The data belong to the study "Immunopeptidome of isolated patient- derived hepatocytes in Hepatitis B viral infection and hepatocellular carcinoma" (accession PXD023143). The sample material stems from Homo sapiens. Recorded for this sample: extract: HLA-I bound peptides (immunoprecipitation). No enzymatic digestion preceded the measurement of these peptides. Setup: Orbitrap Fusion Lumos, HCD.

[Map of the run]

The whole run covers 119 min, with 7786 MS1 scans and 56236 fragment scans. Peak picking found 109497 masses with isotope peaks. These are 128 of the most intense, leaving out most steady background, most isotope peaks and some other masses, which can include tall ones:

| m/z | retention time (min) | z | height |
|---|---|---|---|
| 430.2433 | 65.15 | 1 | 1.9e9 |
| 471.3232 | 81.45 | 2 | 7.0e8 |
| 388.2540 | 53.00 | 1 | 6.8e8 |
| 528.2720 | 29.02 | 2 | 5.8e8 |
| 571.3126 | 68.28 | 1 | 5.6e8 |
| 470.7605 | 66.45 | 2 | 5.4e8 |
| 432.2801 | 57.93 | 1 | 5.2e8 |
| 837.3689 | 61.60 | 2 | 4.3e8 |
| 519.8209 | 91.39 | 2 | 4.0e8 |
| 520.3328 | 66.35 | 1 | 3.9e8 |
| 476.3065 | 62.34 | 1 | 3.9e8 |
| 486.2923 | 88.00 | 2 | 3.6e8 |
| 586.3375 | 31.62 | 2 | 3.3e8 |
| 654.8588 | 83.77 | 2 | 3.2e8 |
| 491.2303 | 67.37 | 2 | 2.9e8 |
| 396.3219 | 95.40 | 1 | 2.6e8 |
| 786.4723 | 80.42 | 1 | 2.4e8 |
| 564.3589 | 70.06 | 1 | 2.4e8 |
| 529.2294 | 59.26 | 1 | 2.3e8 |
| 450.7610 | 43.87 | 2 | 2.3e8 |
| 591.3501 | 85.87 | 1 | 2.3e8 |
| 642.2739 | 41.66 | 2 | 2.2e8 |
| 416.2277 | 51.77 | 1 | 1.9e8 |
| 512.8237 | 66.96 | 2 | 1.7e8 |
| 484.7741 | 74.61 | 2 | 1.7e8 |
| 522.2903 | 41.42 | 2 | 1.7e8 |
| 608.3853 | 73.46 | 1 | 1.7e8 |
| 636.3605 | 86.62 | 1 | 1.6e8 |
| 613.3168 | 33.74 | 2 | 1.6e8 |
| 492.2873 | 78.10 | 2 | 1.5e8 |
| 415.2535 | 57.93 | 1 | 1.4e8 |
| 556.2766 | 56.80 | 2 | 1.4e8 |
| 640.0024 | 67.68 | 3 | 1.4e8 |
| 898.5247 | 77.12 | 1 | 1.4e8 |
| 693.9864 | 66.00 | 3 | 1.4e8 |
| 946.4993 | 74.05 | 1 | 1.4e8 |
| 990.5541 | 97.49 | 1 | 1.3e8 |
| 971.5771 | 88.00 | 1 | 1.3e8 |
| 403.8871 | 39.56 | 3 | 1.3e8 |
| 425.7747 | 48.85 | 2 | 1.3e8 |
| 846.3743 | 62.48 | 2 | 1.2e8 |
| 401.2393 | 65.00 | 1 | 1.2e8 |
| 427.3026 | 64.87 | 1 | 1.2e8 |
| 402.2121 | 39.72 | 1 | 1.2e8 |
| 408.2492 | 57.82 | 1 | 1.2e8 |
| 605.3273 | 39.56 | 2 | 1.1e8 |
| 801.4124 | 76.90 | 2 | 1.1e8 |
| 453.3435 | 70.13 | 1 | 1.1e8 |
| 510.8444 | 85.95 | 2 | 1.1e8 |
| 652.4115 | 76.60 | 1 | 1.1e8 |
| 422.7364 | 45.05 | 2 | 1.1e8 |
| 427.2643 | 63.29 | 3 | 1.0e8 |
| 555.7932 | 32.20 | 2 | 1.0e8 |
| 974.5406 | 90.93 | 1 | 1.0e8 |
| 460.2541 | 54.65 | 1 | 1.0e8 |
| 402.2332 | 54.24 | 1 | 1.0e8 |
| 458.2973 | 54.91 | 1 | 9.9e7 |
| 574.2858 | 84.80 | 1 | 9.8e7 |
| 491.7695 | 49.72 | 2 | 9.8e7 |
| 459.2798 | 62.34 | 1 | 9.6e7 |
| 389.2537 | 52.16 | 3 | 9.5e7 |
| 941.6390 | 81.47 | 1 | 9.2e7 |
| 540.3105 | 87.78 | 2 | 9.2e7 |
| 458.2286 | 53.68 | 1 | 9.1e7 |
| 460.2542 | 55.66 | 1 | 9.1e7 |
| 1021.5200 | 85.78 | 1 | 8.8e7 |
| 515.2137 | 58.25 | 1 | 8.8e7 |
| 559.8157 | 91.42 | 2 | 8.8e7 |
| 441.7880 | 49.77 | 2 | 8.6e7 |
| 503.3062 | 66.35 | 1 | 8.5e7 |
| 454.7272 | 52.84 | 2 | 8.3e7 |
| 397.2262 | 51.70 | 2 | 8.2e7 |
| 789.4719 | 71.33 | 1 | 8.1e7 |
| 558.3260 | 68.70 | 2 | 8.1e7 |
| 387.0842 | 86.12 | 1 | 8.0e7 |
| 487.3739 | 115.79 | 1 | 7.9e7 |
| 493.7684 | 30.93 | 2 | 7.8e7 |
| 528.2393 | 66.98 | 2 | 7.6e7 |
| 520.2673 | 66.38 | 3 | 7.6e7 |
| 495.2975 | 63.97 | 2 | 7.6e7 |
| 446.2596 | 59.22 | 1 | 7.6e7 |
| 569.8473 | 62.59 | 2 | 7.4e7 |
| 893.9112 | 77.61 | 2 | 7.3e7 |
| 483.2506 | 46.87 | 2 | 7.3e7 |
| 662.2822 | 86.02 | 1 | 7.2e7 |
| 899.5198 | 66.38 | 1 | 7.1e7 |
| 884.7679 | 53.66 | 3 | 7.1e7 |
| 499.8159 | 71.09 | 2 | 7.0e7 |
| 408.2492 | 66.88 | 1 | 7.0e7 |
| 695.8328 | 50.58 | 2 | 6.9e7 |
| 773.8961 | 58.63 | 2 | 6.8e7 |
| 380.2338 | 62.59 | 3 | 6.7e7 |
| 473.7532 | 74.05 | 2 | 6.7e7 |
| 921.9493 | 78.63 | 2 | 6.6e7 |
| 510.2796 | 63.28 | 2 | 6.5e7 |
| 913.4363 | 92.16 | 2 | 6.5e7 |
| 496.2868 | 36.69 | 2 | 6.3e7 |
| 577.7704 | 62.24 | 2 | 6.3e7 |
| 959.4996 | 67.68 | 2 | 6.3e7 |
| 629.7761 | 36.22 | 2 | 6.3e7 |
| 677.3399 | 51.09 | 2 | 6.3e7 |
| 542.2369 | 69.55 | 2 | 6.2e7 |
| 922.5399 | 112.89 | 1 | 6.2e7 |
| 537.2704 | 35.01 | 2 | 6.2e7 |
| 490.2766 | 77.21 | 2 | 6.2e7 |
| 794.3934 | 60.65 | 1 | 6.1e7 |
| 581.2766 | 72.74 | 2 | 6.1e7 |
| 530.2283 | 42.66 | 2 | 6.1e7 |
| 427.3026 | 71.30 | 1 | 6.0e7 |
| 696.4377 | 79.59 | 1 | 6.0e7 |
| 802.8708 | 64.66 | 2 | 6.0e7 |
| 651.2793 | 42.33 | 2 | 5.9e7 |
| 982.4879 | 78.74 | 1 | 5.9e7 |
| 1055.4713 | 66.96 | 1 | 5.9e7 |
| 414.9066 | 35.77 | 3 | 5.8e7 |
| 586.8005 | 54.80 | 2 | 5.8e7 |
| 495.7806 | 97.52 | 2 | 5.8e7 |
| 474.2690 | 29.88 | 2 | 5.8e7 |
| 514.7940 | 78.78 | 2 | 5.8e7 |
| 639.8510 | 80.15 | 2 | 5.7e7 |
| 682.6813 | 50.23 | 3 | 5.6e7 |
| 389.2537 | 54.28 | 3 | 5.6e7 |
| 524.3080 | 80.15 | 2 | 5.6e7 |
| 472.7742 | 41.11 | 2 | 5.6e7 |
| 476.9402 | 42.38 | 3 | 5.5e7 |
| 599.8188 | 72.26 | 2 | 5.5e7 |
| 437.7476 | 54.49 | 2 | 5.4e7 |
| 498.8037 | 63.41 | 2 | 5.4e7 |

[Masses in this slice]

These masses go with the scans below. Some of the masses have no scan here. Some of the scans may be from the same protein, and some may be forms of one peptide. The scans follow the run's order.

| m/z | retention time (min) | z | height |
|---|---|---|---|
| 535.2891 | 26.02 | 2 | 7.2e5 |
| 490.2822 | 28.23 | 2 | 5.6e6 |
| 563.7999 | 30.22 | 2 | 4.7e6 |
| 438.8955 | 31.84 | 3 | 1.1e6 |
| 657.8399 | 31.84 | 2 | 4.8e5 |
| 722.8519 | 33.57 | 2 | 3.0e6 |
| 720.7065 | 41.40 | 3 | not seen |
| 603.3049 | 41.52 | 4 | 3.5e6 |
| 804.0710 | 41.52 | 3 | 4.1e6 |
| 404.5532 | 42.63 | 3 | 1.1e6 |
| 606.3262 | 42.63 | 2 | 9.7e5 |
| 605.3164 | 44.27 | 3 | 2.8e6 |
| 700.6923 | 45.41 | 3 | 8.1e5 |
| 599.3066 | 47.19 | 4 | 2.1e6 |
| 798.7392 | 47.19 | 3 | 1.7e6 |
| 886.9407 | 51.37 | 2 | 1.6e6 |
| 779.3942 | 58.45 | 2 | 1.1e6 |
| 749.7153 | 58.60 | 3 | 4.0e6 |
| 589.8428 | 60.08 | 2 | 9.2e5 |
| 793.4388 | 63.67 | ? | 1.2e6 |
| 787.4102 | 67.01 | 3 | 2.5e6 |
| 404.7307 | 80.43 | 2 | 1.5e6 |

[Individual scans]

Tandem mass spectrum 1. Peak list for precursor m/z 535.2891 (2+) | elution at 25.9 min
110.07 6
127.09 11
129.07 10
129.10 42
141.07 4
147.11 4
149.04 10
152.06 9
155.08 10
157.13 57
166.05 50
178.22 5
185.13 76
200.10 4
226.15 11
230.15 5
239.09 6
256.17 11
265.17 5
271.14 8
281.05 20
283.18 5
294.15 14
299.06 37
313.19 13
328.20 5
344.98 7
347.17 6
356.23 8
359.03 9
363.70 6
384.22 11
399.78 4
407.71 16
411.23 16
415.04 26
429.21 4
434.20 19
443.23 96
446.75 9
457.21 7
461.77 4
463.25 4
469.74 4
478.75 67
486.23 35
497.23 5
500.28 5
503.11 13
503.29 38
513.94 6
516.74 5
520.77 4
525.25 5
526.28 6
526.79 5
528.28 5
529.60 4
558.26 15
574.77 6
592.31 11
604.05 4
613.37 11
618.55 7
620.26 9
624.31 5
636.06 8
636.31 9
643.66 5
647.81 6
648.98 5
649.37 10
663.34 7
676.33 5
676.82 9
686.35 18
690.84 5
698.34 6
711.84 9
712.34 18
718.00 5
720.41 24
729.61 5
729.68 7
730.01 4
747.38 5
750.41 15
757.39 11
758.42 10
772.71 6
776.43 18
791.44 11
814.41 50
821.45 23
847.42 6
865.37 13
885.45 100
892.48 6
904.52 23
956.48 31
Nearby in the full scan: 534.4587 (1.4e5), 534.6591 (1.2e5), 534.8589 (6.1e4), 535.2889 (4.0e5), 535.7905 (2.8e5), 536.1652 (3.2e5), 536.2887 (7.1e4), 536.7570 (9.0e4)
Peptide call: LAAGAKTYKM(ox) (prob. 99%)
Source protein: Carbamoyl-phosphate synthase [ammonia], mitochondrial (CPS1, P31327)
Ion assignments: AG internal (129.07) | a2 (157.13) | y1 (166.05) | b2 (185.13) | AAG internal (200.10) | y2-CH4SO (230.15) | b3 (256.17) | AAGA internal (271.14) | y2 (294.15) | b4 (313.19) | AGAK internal (328.20) | a5 (356.23) | b5 (384.22) | y7^2+ (407.71) | y8-CH4SO^2+ (411.23) | y8^2+ (443.23) | y9-CH4SO^2+ (446.75) | y3 (457.21) | y9-H2O^2+ (469.74) | y9^2+ (478.75) | prec-CH4SO^2+ (503.29) | prec-H2O^2+ (526.28) | y4 (558.26) | b7 (613.37) | y5 (686.35) | y7-CH4SO (750.41) | y6 (757.39) | b8-H2O (758.42) | b8 (776.43) | y7 (814.41) | y8-CH4SO (821.45) | y8 (885.45) | y9-CH4SO (892.48) | b9 (904.52) | y9 (956.48)

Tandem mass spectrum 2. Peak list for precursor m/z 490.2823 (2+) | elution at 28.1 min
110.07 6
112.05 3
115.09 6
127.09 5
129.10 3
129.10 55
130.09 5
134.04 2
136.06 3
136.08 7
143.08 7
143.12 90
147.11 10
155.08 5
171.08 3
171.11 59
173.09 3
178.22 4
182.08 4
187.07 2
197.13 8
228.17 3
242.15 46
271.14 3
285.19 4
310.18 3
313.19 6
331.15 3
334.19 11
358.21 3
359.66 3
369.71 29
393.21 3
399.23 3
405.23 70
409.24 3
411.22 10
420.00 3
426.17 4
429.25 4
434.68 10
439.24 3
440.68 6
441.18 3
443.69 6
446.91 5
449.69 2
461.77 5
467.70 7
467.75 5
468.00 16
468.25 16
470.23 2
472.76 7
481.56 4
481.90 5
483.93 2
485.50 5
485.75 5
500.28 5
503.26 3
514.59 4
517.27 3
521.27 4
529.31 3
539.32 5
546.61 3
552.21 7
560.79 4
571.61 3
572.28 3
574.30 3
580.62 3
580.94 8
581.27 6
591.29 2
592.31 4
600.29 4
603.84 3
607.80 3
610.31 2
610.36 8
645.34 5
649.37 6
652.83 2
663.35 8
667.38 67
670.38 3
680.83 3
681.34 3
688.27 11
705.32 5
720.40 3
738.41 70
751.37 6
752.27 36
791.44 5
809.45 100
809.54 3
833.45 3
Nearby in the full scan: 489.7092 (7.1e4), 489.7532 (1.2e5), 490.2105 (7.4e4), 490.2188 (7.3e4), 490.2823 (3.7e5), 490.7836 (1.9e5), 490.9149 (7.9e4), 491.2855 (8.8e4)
Peptide call: GLAAGAKTYK (prob. 99%)
Source protein: Carbamoyl-phosphate synthase [ammonia], mitochondrial (CPS1, P31327)
Ion assignments: AA-CO internal (115.09) | y1-H2O (129.10) | y1-NH3 (130.09) | imm(Y) (136.08) | AA internal (143.08) | a2 (143.12) | y1 (147.11) | b2 (171.11) | b3 (242.15) | AAGA internal (271.14) | a4 (285.19) | y2 (310.18) | b4 (313.19) | y6^2+ (334.19) | GAKT internal (358.21) | y7^2+ (369.71) | y3-H2O (393.21) | y8^2+ (405.23) | y3 (411.22) | y9^2+ (461.77) | y4 (539.32) | y5 (610.36) | y6-H2O (649.37) | y6 (667.38) | b8 (670.38) | y7-H2O (720.40) | y7 (738.41) | y8-H2O (791.44) | y8 (809.45) | b9 (833.45)

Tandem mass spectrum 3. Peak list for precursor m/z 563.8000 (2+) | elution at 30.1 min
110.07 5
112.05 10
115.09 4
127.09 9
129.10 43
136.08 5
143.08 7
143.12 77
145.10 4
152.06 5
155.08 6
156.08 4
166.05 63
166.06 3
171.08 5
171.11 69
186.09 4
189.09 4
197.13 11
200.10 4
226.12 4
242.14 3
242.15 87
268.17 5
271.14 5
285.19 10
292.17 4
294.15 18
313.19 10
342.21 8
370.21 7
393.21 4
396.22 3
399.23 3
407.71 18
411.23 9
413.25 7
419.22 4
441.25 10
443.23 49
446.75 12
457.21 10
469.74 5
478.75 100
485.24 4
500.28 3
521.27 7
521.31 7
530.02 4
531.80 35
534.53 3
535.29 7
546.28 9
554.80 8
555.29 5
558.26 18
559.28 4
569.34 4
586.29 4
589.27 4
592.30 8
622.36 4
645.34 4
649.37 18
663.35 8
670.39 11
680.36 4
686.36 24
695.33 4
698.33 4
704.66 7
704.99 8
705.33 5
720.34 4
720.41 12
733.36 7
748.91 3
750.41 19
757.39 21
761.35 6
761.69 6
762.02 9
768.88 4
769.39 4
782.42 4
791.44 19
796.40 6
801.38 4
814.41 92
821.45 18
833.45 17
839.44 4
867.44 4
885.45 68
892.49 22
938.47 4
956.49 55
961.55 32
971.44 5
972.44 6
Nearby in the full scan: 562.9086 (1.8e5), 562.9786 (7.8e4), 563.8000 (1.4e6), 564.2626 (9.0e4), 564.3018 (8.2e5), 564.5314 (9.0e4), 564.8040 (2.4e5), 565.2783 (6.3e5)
Relative to scan 1, the neutral mass is about 57.02 Da heavier. Shared peaks include that scan's y5, y6, y7, y7^2+, y8, y8^2+, y9 and y9^2+. Moved by the same mass: that scan's b2 to 242.15 (b3 here), b3 to 313.19 (b4 here), b4 to 370.21 (b5 here), b5 to 441.25 (b6 here), b7 to 670.39 (b8 here).
Peptide call: GLAAGAKTYKM(ox) (prob. 99%)
Source protein: Carbamoyl-phosphate synthase [ammonia], mitochondrial (CPS1, P31327)
Ion assignments: AA-CO internal (115.09) | imm(Y) (136.08) | AA internal (143.08) | a2 (143.12) | y1 (166.05) | b2 (171.11) | AAG internal (200.10) | b3 (242.15) | AAGA internal (271.14) | a4 (285.19) | YK internal (292.17) | y2 (294.15) | b4 (313.19) | a5 (342.21) | b5 (370.21) | y3-CH4SO (393.21) | y7^2+ (407.71) | y8-CH4SO^2+ (411.23) | a6 (413.25) | b6 (441.25) | y8^2+ (443.23) | y9-CH4SO^2+ (446.75) | y3 (457.21) | y9-H2O^2+ (469.74) | y9^2+ (478.75) | KTYK internal (521.31) | prec-CH4SO^2+ (531.80) | y10^2+ (535.29) | prec-H2O^2+ (554.80) | prec-NH3^2+ (555.29) | y4 (558.26) | b7 (569.34) | y5-CH4SO (622.36) | b8 (670.39) | y5 (686.36) | y7-CH4SO (750.41) | y6 (757.39) | y7-H2O (796.40) | y7 (814.41) | y8-CH4SO (821.45) | b9 (833.45) | y8-H2O (867.44) | y8 (885.45) | y9-CH4SO (892.49) | y9-H2O (938.47) | y9 (956.49) | b10 (961.55)

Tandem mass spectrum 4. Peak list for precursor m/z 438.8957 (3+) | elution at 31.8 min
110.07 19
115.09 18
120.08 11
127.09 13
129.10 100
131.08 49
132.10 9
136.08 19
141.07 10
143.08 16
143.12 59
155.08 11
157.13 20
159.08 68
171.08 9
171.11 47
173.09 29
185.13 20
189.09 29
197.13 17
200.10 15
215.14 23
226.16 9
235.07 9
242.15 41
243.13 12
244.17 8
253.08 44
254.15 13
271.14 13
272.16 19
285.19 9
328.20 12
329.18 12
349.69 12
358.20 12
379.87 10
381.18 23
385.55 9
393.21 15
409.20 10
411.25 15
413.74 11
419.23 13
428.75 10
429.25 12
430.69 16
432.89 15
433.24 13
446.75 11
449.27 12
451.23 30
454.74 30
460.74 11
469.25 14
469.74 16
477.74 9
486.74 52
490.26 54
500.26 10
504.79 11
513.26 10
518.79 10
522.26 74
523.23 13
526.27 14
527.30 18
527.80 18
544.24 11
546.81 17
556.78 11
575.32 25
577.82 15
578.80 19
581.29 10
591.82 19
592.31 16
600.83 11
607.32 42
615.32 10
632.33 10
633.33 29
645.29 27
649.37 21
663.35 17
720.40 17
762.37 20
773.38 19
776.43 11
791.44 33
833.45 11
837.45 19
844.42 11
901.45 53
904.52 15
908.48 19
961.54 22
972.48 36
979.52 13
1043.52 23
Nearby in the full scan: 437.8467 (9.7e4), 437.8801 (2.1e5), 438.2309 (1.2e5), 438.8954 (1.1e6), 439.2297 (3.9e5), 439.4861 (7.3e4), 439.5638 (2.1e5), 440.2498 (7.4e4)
Peptide call: TGLAAGAKTYKM(ox)S (prob. 99%)
Source protein: Carbamoyl-phosphate synthase [ammonia], mitochondrial (CPS1, P31327)
Ion assignments: a2 (131.08) | imm(Y) (136.08) | b2-H2O (141.07) | b2 (159.08) | y2-CH4SO (189.09) | AAG internal (200.10) | y2-H2O (235.07) | GLA internal (242.15) | a3 (244.17) | y2 (253.08) | b3-H2O (254.15) | AAGA internal (271.14) | b3 (272.16) | y3 (381.18) | KTY internal (393.21) | y8-CH4SO^2+ (419.23) | prec-H2O^3+ (432.89) | y8^2+ (451.23) | y9-CH4SO^2+ (454.74) | y9-H2O^2+ (477.74) | y9^2+ (486.74) | y10-CH4SO^2+ (490.26) | y10-H2O^2+ (513.26) | y10^2+ (522.26) | y4 (544.24) | y11-CH4SO^2+ (546.81) | y12-CH4SO^2+ (575.32) | y11^2+ (578.80) | y5-CH4SO (581.29) | y12^2+ (607.32) | y5 (645.29) | y6 (773.38) | y8-CH4SO (837.45) | y7 (844.42) | y8 (901.45) | y9-CH4SO (908.48) | y9 (972.48) | y10-CH4SO (979.52) | y10 (1043.52)

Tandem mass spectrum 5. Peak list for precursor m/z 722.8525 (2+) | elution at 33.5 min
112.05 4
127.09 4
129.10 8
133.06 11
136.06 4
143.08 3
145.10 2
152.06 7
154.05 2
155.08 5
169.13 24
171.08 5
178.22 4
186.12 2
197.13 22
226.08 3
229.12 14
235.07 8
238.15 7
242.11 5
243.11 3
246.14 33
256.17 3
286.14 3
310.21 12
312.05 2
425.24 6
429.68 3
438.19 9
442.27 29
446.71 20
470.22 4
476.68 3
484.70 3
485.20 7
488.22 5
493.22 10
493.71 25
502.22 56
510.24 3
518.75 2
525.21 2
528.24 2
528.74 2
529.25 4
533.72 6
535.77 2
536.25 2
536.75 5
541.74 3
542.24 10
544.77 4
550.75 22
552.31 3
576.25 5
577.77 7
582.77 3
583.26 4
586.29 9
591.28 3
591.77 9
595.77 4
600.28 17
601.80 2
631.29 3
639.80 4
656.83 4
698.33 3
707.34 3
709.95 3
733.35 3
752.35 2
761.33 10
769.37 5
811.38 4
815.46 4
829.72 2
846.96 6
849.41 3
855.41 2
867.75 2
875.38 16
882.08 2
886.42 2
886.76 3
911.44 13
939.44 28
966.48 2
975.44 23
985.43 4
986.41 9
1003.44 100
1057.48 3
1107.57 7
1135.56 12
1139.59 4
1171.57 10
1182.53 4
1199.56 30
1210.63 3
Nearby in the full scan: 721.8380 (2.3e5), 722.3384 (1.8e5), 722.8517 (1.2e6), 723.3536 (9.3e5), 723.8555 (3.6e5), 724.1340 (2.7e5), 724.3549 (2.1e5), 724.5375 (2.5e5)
Peptide call: SM(ox)ANRGQNQPVLN (prob. 99%)
Source protein: Carbamoyl-phosphate synthase [ammonia], mitochondrial (CPS1, P31327)
Ion assignments: y1 (133.06) | PV-CO internal (169.13) | b2-CH4SO (171.08) | PV internal (197.13) | y2-NH3 (229.12) | b2 (235.07) | b3-CH4SO (242.11) | QN internal (243.11) | y2 (246.14) | PVL internal (310.21) | y4-NH3 (425.24) | b8-NH3^2+ (429.68) | b8^2+ (438.19) | y4 (442.27) | b9-H2O^2+ (493.22) | b9-NH3^2+ (493.71) | b9^2+ (502.22) | b10-H2O^2+ (541.74) | b10-NH3^2+ (542.24) | b10^2+ (550.75) | b5 (576.25) | b11-H2O^2+ (591.28) | b11-NH3^2+ (591.77) | b11^2+ (600.28) | b12^2+ (656.83) | a7 (733.35) | b7 (761.33) | b8-CH4SO (811.38) | b8 (875.38) | b9-CH4SO (939.44) | a9 (975.44) | b9-H2O (985.43) | b9-NH3 (986.41) | b9 (1003.44) | b11-CH4SO (1135.56) | y10 (1139.59) | a11 (1171.57) | b11-NH3 (1182.53) | b11 (1199.56) | y11 (1210.63)

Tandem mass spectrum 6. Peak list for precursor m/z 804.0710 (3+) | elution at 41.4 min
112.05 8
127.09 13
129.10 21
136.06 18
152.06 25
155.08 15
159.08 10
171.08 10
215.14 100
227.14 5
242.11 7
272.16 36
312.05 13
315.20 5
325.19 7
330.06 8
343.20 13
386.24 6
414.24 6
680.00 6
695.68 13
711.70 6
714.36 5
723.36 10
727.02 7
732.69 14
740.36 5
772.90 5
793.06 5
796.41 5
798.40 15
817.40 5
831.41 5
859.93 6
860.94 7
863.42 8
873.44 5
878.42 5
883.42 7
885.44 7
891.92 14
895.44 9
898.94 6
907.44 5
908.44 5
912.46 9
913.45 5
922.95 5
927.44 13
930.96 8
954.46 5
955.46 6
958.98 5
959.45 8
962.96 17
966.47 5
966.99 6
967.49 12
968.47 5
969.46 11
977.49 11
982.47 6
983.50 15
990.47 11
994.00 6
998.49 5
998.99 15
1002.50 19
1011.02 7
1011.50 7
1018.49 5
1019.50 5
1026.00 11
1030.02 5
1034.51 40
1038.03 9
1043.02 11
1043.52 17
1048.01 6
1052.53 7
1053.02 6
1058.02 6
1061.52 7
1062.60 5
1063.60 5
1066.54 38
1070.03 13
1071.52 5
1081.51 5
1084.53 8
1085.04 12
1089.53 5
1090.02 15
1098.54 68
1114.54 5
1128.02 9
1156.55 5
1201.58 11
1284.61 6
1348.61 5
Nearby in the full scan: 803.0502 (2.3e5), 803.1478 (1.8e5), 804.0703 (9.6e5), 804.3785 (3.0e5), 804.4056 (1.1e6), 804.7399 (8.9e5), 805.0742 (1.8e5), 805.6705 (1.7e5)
Compared with scan 4, this peptide measures about 1095.53 Da heavier. Shared peaks include that scan's b2 and b3. Shifted by that mass, divided by the ion's charge: that scan's y2 to 1348.61 (y12 here), y8^2+ to 998.99 (y18^2+ here), y10^2+ to 1070.03 (y20^2+ here).
Peptide call: TGLAAGAKTYKM(ox)SMANRGQNQPV (prob. 98%)
Source protein: Carbamoyl-phosphate synthase [ammonia], mitochondrial (CPS1, P31327)
Ion assignments: b2 (159.08) | y2 (215.14) | b3 (272.16) | a4 (315.20) | b4-H2O (325.19) | b4 (343.20) | a5 (386.24) | b5 (414.24) | b14^2+ (714.36) | prec-NH3^3+ (798.40) | y8-NH3 (895.44) | y8 (912.46) | b18^2+ (913.45) | y9-NH3 (966.47) | y18-CH4SO^2+ (966.99) | b19-H2O^2+ (968.47) | b19^2+ (977.49) | y9 (983.50) | y18-NH3^2+ (990.47) | y18^2+ (998.99) | b20-NH3^2+ (1026.00) | b20^2+ (1034.51) | y20-CH4SO^2+ (1038.03) | y20-NH3^2+ (1061.52) | b11 (1062.60) | y20^2+ (1070.03) | b21-H2O^2+ (1089.53) | b21-NH3^2+ (1090.02) | b21^2+ (1098.54) | y10 (1114.54) | y11 (1201.58) | y12-CH4SO (1284.61) | y12 (1348.61)

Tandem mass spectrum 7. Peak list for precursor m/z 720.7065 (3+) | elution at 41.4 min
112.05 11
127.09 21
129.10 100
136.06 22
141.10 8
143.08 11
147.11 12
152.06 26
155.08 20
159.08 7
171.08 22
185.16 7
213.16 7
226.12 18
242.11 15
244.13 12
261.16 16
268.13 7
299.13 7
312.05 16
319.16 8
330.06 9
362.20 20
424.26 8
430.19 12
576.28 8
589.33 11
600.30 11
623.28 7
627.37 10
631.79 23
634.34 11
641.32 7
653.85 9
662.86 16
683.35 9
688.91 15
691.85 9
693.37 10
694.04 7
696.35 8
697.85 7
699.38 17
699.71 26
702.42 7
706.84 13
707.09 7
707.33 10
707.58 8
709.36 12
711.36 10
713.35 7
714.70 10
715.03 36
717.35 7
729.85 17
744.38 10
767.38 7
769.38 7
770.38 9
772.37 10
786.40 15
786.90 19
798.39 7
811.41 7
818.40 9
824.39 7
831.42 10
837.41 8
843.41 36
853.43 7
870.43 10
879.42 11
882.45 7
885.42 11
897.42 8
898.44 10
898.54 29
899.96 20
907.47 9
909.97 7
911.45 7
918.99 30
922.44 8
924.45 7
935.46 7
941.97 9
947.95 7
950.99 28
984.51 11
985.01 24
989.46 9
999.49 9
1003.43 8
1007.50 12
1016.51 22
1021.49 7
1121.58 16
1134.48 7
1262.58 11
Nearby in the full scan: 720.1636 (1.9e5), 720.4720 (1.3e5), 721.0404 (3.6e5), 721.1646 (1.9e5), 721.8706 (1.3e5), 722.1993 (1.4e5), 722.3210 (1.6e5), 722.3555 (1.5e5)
Peptide call: KMSM(ox)ANRGQNQPVLNITNK (prob. 98%)
Source protein: Carbamoyl-phosphate synthase [ammonia], mitochondrial (CPS1, P31327)
Ion assignments: y1-H2O (129.10) | y1 (147.11) | y2-NH3 (244.13) | y2 (261.16) | y3 (362.20) | PVLN internal (424.26) | y5 (589.33) | b11-NH3^2+ (623.28) | b11^2+ (631.79) | prec-CH4SO^3+ (699.38) | prec-CH4SO^3+ isotope (699.71) | y6 (702.42) | prec-H2O^3+ (714.70) | prec-NH3^3+ (715.03) | b13^2+ (729.85) | b14^2+ (786.40) | b14^2+ isotope (786.90) | b15^2+ (843.41) | y8 (898.54) | b16^2+ (899.96) | y16^2+ (907.47) | y17-CH4SO^2+ (918.99) | b17-NH3^2+ (941.97) | y17^2+ (950.99) | y18-CH4SO^2+ (984.51) | y18-CH4SO^2+ isotope (985.01) | b18^2+ (1007.50) | y18^2+ (1016.51) | b11 (1262.58)

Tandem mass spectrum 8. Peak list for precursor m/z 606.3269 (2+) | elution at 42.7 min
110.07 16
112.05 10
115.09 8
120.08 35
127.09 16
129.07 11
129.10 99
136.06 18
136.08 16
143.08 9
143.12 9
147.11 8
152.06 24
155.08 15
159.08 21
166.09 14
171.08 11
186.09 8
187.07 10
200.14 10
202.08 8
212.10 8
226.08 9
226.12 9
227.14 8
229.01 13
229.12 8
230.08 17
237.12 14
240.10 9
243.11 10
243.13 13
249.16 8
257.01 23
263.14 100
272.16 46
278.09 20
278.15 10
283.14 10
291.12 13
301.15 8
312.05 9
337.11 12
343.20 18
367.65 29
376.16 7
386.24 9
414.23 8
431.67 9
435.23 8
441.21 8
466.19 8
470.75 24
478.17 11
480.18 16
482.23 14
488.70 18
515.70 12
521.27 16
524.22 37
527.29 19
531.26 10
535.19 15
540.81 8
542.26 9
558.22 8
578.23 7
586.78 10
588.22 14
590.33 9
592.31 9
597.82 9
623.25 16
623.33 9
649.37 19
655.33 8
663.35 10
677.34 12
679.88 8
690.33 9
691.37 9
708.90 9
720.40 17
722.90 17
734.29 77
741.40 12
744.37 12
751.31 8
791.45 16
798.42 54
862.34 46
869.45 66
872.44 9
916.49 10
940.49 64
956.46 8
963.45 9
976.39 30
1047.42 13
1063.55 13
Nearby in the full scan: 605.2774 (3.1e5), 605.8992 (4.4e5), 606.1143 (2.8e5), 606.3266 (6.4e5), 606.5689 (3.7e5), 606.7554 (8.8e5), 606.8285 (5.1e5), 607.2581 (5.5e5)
Against scan 4, this peptide measures about 103.03 Da lighter. Recurring here: that scan's b2 and b3. Shifted by that mass: scan 4's y3 to 278.15 (y2 here), y4 to 441.21 (y3 here), y5 to 542.26 (y4 here), y7 to 741.40 (y6 here), y8 to 798.42 (y7 here).
Peptide call: TGLAAGAKTYKM (prob. 99%)
Source protein: Carbamoyl-phosphate synthase [ammonia], mitochondrial (CPS1, P31327)
Ion assignments: imm(Y) (136.08) | b2 (159.08) | b3 (272.16) | y2 (278.15) | b4 (343.20) | a5 (386.24) | b5 (414.23) | y8^2+ (435.23) | y3 (441.21) | y9^2+ (470.75) | y10^2+ (527.29) | y4 (542.26) | y6 (741.40) | y7 (798.42) | y8 (869.45) | b10-H2O (916.49) | y9 (940.49)

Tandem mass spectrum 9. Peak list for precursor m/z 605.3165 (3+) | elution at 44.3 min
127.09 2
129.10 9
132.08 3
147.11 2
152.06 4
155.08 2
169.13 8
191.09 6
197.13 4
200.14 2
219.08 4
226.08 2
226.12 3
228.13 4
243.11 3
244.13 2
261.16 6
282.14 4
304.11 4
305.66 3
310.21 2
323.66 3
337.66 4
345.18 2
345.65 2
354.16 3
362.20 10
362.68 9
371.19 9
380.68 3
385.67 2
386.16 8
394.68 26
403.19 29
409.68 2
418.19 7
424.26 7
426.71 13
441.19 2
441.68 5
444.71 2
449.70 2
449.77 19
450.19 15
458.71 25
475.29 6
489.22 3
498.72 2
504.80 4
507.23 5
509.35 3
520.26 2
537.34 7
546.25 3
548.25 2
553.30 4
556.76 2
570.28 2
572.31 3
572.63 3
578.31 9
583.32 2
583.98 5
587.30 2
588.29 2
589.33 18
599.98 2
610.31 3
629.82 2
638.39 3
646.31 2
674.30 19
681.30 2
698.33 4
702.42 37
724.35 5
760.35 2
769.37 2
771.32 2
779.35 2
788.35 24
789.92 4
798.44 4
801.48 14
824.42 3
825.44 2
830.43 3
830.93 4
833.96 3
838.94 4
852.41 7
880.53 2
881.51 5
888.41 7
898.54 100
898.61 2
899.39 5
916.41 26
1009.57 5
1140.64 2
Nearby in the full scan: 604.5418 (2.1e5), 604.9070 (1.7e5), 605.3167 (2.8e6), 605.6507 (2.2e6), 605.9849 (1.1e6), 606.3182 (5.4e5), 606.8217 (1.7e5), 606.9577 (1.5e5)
Against scan 7, this peptide measures about 346.17 Da lighter. Shared peaks include that scan's y1, y2, y3, y5, y6 and y8. Moved by the same mass, divided by the ion's charge: that scan's b11 to 916.41 (b8 here), b11^2+ to 458.71 (b8^2+ here), b13^2+ to 556.76 (b10^2+ here).
Peptide call: M(ox)ANRGQNQPVLNITNK (prob. 99%)
Source protein: Carbamoyl-phosphate synthase [ammonia], mitochondrial (CPS1, P31327)
Ion assignments: y1-H2O (129.10) | y1 (147.11) | b2-CH4SO (155.08) | PV-CO internal (169.13) | a2 (191.09) | PV internal (197.13) | LN-CO internal (200.14) | b2 (219.08) | QP internal (226.12) | LN internal (228.13) | QN internal (243.11) | y2-NH3 (244.13) | y2 (261.16) | PVL internal (310.21) | b6^2+ (337.66) | y3-NH3 (345.18) | y3 (362.20) | b7-H2O^2+ (385.67) | b7-NH3^2+ (386.16) | b7^2+ (394.68) | PVLN internal (424.26) | b8-H2O^2+ (449.70) | y8^2+ (449.77) | b8-NH3^2+ (450.19) | b8^2+ (458.71) | y4 (475.29) | b4 (489.22) | b9-NH3^2+ (498.72) | y9-H2O^2+ (504.80) | b9^2+ (507.23) | PVLNI internal (537.34) | b5 (546.25) | b10-NH3^2+ (548.25) | b10^2+ (556.76) | y5-NH3 (572.31) | prec-CH4SO^3+ (583.98) | y5 (589.33) | b6-CH4SO (610.31) | PVLNIT internal (638.39) | a6 (646.31) | b6 (674.30) | y6 (702.42) | b7-CH4SO (724.35) | a7 (760.35) | b7-NH3 (771.32) | b7 (788.35) | y14-NH3^2+ (789.92) | y14^2+ (798.44) | y7 (801.48) | y15-NH3^2+ (825.44) | y15^2+ (833.96) | b8-CH4SO (852.41) | y8-H2O (880.53) | y8-NH3 (881.51) | a8 (888.41) | y8 (898.54) | b8 (916.41) | y9-NH3 (1009.57) | y10 (1140.64)

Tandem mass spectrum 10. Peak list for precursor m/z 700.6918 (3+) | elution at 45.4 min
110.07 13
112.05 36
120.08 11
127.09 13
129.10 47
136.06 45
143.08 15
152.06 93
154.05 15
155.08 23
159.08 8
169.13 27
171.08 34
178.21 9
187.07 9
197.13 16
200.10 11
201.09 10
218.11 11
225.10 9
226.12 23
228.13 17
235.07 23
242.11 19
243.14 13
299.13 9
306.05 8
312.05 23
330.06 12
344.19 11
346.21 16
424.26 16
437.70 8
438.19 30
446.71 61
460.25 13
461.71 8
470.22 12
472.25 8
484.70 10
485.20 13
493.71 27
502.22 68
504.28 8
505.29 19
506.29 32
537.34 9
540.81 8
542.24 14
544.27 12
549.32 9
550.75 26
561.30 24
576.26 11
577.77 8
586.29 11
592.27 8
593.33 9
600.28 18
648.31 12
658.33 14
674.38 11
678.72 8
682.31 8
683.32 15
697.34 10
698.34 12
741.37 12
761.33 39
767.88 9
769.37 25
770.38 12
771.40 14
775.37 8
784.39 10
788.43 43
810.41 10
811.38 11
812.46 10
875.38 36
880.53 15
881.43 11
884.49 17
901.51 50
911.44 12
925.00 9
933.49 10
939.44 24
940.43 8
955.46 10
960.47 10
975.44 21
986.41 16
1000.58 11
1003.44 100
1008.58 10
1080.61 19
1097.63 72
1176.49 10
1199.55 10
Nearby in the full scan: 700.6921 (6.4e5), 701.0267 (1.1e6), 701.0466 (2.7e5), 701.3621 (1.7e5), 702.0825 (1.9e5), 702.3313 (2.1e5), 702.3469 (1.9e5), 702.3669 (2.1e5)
Relative to scan 5, this peptide measures about 655.36 Da heavier. The peaks in common include scan 5's b7, b8, b8^2+, b9, b9^2+, b10^2+, b11 and b11^2+. Shifted by that mass: scan 5's y1 to 788.43 (y7 here), y2 to 901.51 (y8 here), y4 to 1097.63 (y10 here).
Peptide call: SM(ox)ANRGQNQPVLNITNKQA (prob. 99%)
Source protein: Carbamoyl-phosphate synthase [ammonia], mitochondrial (CPS1, P31327)
Ion assignments: PV-CO internal (169.13) | b2-CH4SO (171.08) | PV internal (197.13) | y2-H2O (200.10) | y2-NH3 (201.09) | y2 (218.11) | QP internal (226.12) | LN internal (228.13) | b2 (235.07) | b3-CH4SO (242.11) | NK internal (243.14) | TNK internal (344.19) | y3 (346.21) | PVLN internal (424.26) | b8^2+ (438.19) | y4 (460.25) | TNKQ internal (472.25) | b9-NH3^2+ (493.71) | b9^2+ (502.22) | PVLNI internal (537.34) | y10-NH3^2+ (540.81) | b10-NH3^2+ (542.24) | y5-NH3 (544.27) | y10^2+ (549.32) | b10^2+ (550.75) | y5 (561.30) | b5 (576.26) | b11^2+ (600.28) | b12-NH3^2+ (648.31) | y6 (674.38) | b7-CH4SO (697.34) | b7 (761.33) | b14^2+ (770.38) | y7-NH3 (771.40) | y7 (788.43) | b8-CH4SO (811.38) | b8 (875.38) | y8-NH3 (884.49) | y8 (901.51) | y17-NH3^2+ (925.00) | y17^2+ (933.49) | b9-CH4SO (939.44) | a9 (975.44) | b9-NH3 (986.41) | y9 (1000.58) | b9 (1003.44) | y10-NH3 (1080.61) | y10 (1097.63) | b11 (1199.55)

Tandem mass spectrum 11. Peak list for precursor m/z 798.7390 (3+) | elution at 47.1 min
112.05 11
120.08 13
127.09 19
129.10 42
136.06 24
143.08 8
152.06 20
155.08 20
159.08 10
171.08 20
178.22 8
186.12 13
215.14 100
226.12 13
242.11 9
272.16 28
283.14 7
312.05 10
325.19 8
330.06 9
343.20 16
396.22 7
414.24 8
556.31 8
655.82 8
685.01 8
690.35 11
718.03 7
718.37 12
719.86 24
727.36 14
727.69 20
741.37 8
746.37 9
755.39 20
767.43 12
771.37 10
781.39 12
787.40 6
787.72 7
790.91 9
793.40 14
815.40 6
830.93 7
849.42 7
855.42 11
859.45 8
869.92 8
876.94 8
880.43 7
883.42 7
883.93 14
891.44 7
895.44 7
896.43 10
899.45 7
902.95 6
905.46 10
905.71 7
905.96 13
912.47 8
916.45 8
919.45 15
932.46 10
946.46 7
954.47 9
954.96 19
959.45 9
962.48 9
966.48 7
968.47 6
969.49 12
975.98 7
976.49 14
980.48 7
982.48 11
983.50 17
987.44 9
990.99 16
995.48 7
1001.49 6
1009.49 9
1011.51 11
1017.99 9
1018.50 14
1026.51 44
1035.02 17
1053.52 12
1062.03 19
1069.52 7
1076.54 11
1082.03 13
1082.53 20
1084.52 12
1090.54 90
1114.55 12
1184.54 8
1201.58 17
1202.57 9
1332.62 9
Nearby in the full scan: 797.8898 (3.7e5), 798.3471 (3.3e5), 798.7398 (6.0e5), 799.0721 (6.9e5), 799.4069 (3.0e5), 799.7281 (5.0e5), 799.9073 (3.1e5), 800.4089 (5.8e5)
Relative to scan 6, this peptide measures about 16.00 Da lighter. Recurring here: that scan's b3, b4, b5, y2, y8, y9, y10 and y11. Shifted by that mass, divided by the ion's charge: scan 6's b18^2+ to 905.46, b19^2+ to 969.49, b20^2+ to 1026.51, b21^2+ to 1090.54, y12 to 1332.62.
Peptide call: TGLAAGAKTYKMSMANRGQNQPV (prob. 99%)
Source protein: Carbamoyl-phosphate synthase [ammonia], mitochondrial (CPS1, P31327)
Ion assignments: b2 (159.08) | y2 (215.14) | b3 (272.16) | b4-H2O (325.19) | b4 (343.20) | b5-H2O (396.22) | b5 (414.24) | b17^2+ (876.94) | y8-NH3 (895.44) | b18^2+ (905.46) | b18^2+ isotope (905.96) | y8 (912.47) | y17^2+ (962.48) | y9-NH3 (966.48) | b19^2+ (969.49) | y18-NH3^2+ (982.48) | y9 (983.50) | y18^2+ (990.99) | b20-NH3^2+ (1017.99) | b20-NH3^2+ isotope (1018.50) | b20^2+ (1026.51) | y20-NH3^2+ (1053.52) | y20^2+ (1062.03) | b21-NH3^2+ (1082.03) | b21-NH3^2+ isotope (1082.53) | b21^2+ (1090.54) | y10 (1114.55) | y11-NH3 (1184.54) | y11 (1201.58) | y12 (1332.62)

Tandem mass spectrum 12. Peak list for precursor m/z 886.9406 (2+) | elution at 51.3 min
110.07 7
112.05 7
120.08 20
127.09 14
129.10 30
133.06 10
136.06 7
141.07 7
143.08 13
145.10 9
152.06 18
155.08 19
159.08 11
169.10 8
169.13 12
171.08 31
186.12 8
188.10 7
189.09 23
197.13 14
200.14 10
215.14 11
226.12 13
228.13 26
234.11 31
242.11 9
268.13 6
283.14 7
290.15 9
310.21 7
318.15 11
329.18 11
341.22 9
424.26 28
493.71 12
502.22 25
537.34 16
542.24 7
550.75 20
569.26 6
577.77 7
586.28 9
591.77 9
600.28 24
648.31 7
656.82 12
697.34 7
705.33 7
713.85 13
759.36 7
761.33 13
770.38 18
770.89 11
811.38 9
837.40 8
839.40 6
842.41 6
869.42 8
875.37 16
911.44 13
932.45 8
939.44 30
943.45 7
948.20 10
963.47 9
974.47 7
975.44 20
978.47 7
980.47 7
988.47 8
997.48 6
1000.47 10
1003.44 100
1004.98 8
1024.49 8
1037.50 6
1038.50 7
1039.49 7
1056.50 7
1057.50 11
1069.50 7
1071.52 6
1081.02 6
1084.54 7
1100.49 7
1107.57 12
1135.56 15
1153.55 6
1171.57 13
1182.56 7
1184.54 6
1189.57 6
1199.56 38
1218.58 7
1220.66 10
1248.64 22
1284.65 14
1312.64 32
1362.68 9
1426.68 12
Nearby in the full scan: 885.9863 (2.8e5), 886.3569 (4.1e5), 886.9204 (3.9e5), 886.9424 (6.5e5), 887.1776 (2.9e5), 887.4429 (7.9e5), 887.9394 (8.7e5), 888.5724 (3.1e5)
Relative to scan 10, this peptide measures about 327.19 Da lighter. The peaks in common include scan 10's b7, b8, b9, b9^2+, b10^2+, b11 and b11^2+. Shifted by that mass: that scan's y4 to 133.06 (y1 here), y5 to 234.11 (y2 here).
Peptide call: SM(ox)ANRGQNQPVLNITN (prob. 98%)
Source protein: Carbamoyl-phosphate synthase [ammonia], mitochondrial (CPS1, P31327)
Ion assignments: y1 (133.06) | b2-CH4SO (171.08) | y2 (234.11) | b3-CH4SO (242.11) | PVL internal (310.21) | y3-H2O (329.18) | LNI internal (341.22) | PVLN internal (424.26) | b9-NH3^2+ (493.71) | b9^2+ (502.22) | PVLNI internal (537.34) | b10-NH3^2+ (542.24) | b10^2+ (550.75) | b11-NH3^2+ (591.77) | b11^2+ (600.28) | b12-NH3^2+ (648.31) | b12^2+ (656.82) | b7-CH4SO (697.34) | b13-NH3^2+ (705.33) | b13^2+ (713.85) | b7 (761.33) | b8-CH4SO (811.38) | b8 (875.37) | b9-CH4SO (939.44) | a9 (975.44) | b9 (1003.44) | b10 (1100.49) | b11-CH4SO (1135.56) | b11 (1199.56) | b12-CH4SO (1248.64) | a12 (1284.65) | b12 (1312.64) | b13-CH4SO (1362.68) | b13 (1426.68)

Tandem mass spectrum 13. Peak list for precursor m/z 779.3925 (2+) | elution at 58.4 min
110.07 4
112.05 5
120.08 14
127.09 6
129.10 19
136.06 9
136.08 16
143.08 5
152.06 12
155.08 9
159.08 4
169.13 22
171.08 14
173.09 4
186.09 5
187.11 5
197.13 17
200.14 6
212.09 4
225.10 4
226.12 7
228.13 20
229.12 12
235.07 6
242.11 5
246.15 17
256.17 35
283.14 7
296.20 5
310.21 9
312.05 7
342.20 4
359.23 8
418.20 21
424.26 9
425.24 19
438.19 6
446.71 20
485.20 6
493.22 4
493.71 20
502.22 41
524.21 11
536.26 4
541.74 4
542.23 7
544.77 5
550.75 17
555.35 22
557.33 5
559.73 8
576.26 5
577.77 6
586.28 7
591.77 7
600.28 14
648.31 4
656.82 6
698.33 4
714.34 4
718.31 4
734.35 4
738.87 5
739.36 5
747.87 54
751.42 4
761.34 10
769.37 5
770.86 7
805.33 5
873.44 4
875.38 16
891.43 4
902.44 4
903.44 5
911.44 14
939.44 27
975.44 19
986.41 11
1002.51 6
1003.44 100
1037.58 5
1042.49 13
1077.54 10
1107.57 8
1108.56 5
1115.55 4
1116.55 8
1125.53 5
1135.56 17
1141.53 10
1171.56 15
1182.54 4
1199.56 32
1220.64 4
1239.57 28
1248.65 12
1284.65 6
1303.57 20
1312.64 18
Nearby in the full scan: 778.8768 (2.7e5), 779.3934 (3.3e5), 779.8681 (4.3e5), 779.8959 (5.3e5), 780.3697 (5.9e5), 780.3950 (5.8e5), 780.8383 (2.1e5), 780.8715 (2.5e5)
Relative to scan 5, this peptide measures about 113.08 Da heavier. Recurring here: scan 5's b8, b8^2+, b9, b9^2+, b10^2+, b11, b11^2+ and b12^2+. Shifted by that mass: scan 5's y1 to 246.15 (y2 here), y2 to 359.23 (y3 here), y4 to 555.35 (y5 here).
Peptide call: SM(ox)ANRGQNQPVLNI (prob. 99%)
Source protein: Carbamoyl-phosphate synthase [ammonia], mitochondrial (CPS1, P31327)
Ion assignments: b2-CH4SO (171.08) | y2-H2O (228.13) | y2-NH3 (229.12) | b2 (235.07) | b3-CH4SO (242.11) | y2 (246.15) | PVL internal (310.21) | y3-NH3 (342.20) | y3 (359.23) | PVLN internal (424.26) | b8^2+ (438.19) | b9-H2O^2+ (493.22) | b9-NH3^2+ (493.71) | b9^2+ (502.22) | b10-H2O^2+ (541.74) | b10-NH3^2+ (542.23) | b10^2+ (550.75) | y5 (555.35) | b5 (576.26) | b11-NH3^2+ (591.77) | b11^2+ (600.28) | b12-NH3^2+ (648.31) | b12^2+ (656.82) | b7 (761.34) | b8 (875.38) | b9-CH4SO (939.44) | a9 (975.44) | b9-NH3 (986.41) | b9 (1003.44) | b11-CH4SO (1135.56) | a11 (1171.56) | b11-NH3 (1182.54) | b11 (1199.56) | b12-CH4SO (1248.65) | a12 (1284.65) | b12 (1312.64)

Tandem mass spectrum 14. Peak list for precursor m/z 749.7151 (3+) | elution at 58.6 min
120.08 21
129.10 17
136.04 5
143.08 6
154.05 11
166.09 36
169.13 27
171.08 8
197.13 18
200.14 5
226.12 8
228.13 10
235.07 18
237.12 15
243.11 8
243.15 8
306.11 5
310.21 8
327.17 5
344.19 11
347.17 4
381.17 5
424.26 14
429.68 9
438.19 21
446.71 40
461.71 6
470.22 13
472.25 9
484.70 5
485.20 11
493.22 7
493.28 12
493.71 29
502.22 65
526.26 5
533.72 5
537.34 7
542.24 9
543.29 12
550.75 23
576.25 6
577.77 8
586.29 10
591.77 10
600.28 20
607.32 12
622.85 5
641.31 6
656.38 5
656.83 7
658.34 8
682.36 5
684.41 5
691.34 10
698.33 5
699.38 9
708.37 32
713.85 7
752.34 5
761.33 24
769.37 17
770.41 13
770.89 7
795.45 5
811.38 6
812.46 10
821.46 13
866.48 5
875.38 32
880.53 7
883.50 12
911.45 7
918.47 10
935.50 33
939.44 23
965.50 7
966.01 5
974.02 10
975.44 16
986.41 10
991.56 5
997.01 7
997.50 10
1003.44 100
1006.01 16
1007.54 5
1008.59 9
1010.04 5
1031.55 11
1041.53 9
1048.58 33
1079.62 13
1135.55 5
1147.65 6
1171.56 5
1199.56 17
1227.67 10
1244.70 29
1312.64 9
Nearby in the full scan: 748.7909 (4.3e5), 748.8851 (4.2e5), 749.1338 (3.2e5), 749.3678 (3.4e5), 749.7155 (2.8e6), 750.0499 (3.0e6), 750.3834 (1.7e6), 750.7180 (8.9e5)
Relative to scan 10, the neutral mass is about 147.07 Da heavier. Recurring here: scan 10's b7, b8, b8^2+, b9, b9^2+, b10^2+, b11 and b11^2+. Shifted by that mass: that scan's y3 to 493.28 (y4 here), y4 to 607.32 (y5 here), y5 to 708.37 (y6 here), y6 to 821.46 (y7 here), y7 to 935.50 (y8 here).
Peptide call: SM(ox)ANRGQNQPVLNITNKQAF (prob. 99%)
Source protein: Carbamoyl-phosphate synthase [ammonia], mitochondrial (CPS1, P31327)
Ion assignments: imm(F) (120.08) | y1 (166.09) | PV-CO internal (169.13) | b2-CH4SO (171.08) | PV internal (197.13) | LN-CO internal (200.14) | QP internal (226.12) | LN internal (228.13) | b2 (235.07) | y2 (237.12) | QN internal (243.11) | NK internal (243.15) | b3 (306.11) | PVL internal (310.21) | TNK internal (344.19) | y3-H2O (347.17) | b7^2+ (381.17) | PVLN internal (424.26) | b8-NH3^2+ (429.68) | b8^2+ (438.19) | TNKQ internal (472.25) | b9-H2O^2+ (493.22) | y4 (493.28) | b9-NH3^2+ (493.71) | b9^2+ (502.22) | PVLNI internal (537.34) | b10-NH3^2+ (542.24) | b10^2+ (550.75) | b5 (576.25) | b11-NH3^2+ (591.77) | b11^2+ (600.28) | y5 (607.32) | y11^2+ (622.85) | b12^2+ (656.83) | y6-NH3 (691.34) | y6 (708.37) | b13^2+ (713.85) | b7 (761.33) | b8-CH4SO (811.38) | y7 (821.46) | b8 (875.38) | y8-NH3 (918.47) | y8 (935.50) | b9-CH4SO (939.44) | a9 (975.44) | b9-NH3 (986.41) | b18-H2O^2+ (997.01) | b18-NH3^2+ (997.50) | b9 (1003.44) | b18^2+ (1006.01) | y9-NH3 (1031.55) | b19^2+ (1041.53) | y9 (1048.58) | b11-CH4SO (1135.55) | y10 (1147.65) | a11 (1171.56) | b11 (1199.56) | y11-NH3 (1227.67) | y11 (1244.70) | b12 (1312.64)

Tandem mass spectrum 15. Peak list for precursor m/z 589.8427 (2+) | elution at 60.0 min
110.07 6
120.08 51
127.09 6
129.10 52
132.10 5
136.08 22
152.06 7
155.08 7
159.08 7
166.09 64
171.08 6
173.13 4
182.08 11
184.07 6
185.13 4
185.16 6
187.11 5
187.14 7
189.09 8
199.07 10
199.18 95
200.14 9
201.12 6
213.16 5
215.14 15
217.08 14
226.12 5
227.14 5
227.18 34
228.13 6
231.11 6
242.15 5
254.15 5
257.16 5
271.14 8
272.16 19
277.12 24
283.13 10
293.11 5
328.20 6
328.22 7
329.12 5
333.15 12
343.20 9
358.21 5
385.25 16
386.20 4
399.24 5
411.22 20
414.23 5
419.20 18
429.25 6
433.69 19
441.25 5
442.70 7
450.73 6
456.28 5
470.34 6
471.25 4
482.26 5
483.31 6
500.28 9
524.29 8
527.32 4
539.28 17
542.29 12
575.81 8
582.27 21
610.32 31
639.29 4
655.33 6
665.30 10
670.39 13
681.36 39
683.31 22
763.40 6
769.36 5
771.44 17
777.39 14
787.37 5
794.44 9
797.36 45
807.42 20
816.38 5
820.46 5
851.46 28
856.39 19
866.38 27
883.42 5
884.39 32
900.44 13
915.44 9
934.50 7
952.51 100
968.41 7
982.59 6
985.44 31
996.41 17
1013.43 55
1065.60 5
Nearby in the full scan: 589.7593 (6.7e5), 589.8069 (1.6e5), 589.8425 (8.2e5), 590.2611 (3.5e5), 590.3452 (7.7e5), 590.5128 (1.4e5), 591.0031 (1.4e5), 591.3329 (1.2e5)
Peptide call: LITGLAAGAKTY (prob. 99%)
Source protein: Carbamoyl-phosphate synthase [ammonia], mitochondrial (CPS1, P31327)
Ion assignments: imm(Y) (136.08) | y1 (182.08) | a2 (199.18) | b2 (227.18) | GLA internal (242.15) | ITG-H2O internal (254.15) | GAK internal (257.16) | AAGA internal (271.14) | ITG internal (272.16) | y2 (283.13) | AGAK internal (328.20) | b3 (328.22) | TGLA internal (343.20) | GAKT internal (358.21) | b4 (385.25) | y3 (411.22) | y4 (482.26) | y5 (539.28) | y6 (610.32) | y7 (681.36) | y8 (794.44) | y9 (851.46) | y10-H2O (934.50) | y10 (952.51) | y11 (1065.60)

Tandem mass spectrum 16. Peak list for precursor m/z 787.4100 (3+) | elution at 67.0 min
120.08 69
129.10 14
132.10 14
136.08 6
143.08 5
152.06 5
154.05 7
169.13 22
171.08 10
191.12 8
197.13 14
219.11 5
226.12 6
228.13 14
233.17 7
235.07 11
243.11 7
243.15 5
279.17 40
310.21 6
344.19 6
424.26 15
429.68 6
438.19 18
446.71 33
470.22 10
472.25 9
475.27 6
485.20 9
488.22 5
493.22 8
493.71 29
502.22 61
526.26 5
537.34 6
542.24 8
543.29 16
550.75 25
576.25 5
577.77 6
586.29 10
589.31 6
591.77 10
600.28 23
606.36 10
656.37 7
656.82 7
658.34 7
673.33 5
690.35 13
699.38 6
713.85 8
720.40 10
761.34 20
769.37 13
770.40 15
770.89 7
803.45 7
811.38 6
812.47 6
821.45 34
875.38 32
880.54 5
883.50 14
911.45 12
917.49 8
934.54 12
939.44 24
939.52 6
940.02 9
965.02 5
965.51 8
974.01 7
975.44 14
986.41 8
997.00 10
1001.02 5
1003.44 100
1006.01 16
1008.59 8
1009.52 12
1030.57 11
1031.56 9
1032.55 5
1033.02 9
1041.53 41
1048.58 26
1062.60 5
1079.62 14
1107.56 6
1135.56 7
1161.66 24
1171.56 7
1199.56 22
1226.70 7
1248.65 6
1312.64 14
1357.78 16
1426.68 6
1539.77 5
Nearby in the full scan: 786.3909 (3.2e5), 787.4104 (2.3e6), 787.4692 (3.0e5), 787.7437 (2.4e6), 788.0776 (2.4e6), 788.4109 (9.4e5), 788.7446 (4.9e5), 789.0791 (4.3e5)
Relative to scan 14, this peptide measures about 113.08 Da heavier. Recurring here: scan 14's b10^2+, b11, b11^2+, b12, b12^2+, b13^2+, b18^2+ and b19^2+. Shifted by that mass: that scan's y1 to 279.17 (y2 here), y4 to 606.36 (y5 here), y5 to 720.40 (y6 here), y6 to 821.45 (y7 here), y7 to 934.54 (y8 here).
Peptide call: SM(ox)ANRGQNQPVLNITNKQAFI (prob. 99%)
Source protein: Carbamoyl-phosphate synthase [ammonia], mitochondrial (CPS1, P31327)
Ion assignments: imm(F) (120.08) | y1 (132.10) | PV-CO internal (169.13) | b2-CH4SO (171.08) | AF-CO internal (191.12) | PV internal (197.13) | AF internal (219.11) | QP internal (226.12) | LN internal (228.13) | b2 (235.07) | QN internal (243.11) | NK internal (243.15) | y2 (279.17) | PVL internal (310.21) | TNK internal (344.19) | PVLN internal (424.26) | b8-NH3^2+ (429.68) | b8^2+ (438.19) | TNKQ internal (472.25) | KQAF internal (475.27) | b9-H2O^2+ (493.22) | b9-NH3^2+ (493.71) | b9^2+ (502.22) | PVLNI internal (537.34) | b10-NH3^2+ (542.24) | b10^2+ (550.75) | b5 (576.25) | b11-NH3^2+ (591.77) | b11^2+ (600.28) | y5 (606.36) | b12^2+ (656.82) | b13^2+ (713.85) | y6 (720.40) | b7 (761.34) | y7-H2O (803.45) | b8-CH4SO (811.38) | y7 (821.45) | b8 (875.38) | y8 (934.54) | b9-CH4SO (939.44) | a9 (975.44) | b9-NH3 (986.41) | b18-H2O^2+ (997.00) | b9 (1003.44) | b18^2+ (1006.01) | y9-H2O (1030.57) | b19-NH3^2+ (1033.02) | b19^2+ (1041.53) | y9 (1048.58) | b11-CH4SO (1135.56) | y10 (1161.66) | a11 (1171.56) | b11 (1199.56) | b12-CH4SO (1248.65) | b12 (1312.64) | y12 (1357.78) | b13 (1426.68) | b14 (1539.77)

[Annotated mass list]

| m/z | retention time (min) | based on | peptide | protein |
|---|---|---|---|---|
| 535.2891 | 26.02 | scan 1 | LAAGAKTYKM(ox) | CPS1 |
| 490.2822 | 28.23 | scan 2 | GLAAGAKTYK | CPS1 |
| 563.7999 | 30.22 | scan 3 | GLAAGAKTYKM(ox) | CPS1 |
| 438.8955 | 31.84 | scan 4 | TGLAAGAKTYKM(ox)S | CPS1 |
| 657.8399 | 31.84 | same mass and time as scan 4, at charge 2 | TGLAAGAKTYKM(ox)S | CPS1 |
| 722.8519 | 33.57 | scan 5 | SM(ox)ANRGQNQPVLN | CPS1 |
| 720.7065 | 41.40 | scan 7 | KMSM(ox)ANRGQNQPVLNITNK | CPS1 |
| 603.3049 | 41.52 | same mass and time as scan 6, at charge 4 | TGLAAGAKTYKM(ox)SMANRGQNQPV | CPS1 |
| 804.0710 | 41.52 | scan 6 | TGLAAGAKTYKM(ox)SMANRGQNQPV | CPS1 |
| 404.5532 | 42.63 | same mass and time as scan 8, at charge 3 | TGLAAGAKTYKM | CPS1 |
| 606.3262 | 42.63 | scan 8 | TGLAAGAKTYKM | CPS1 |
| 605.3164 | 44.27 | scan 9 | M(ox)ANRGQNQPVLNITNK | CPS1 |
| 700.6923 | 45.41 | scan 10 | SM(ox)ANRGQNQPVLNITNKQA | CPS1 |
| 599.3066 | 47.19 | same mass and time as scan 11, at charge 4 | TGLAAGAKTYKMSMANRGQNQPV | CPS1 |
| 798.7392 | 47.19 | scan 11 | TGLAAGAKTYKMSMANRGQNQPV | CPS1 |
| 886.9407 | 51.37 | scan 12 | SM(ox)ANRGQNQPVLNITN | CPS1 |
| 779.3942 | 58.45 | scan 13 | SM(ox)ANRGQNQPVLNI | CPS1 |
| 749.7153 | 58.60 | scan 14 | SM(ox)ANRGQNQPVLNITNKQAF | CPS1 |
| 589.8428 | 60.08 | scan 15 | LITGLAAGAKTY | CPS1 |
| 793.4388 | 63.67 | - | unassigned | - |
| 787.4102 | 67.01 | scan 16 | SM(ox)ANRGQNQPVLNITNKQAFI | CPS1 |
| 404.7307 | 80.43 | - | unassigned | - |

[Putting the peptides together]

- Scans 1, 2, 3, 4, 5, 6, 7, 8, 9, 10, 11, 12, 13, 14, 15 and 16: 15 peptides of Carbamoyl-phosphate synthase [ammonia], mitochondrial (CPS1, P31327). These scans cover residues 298-332 of its 1500 residues.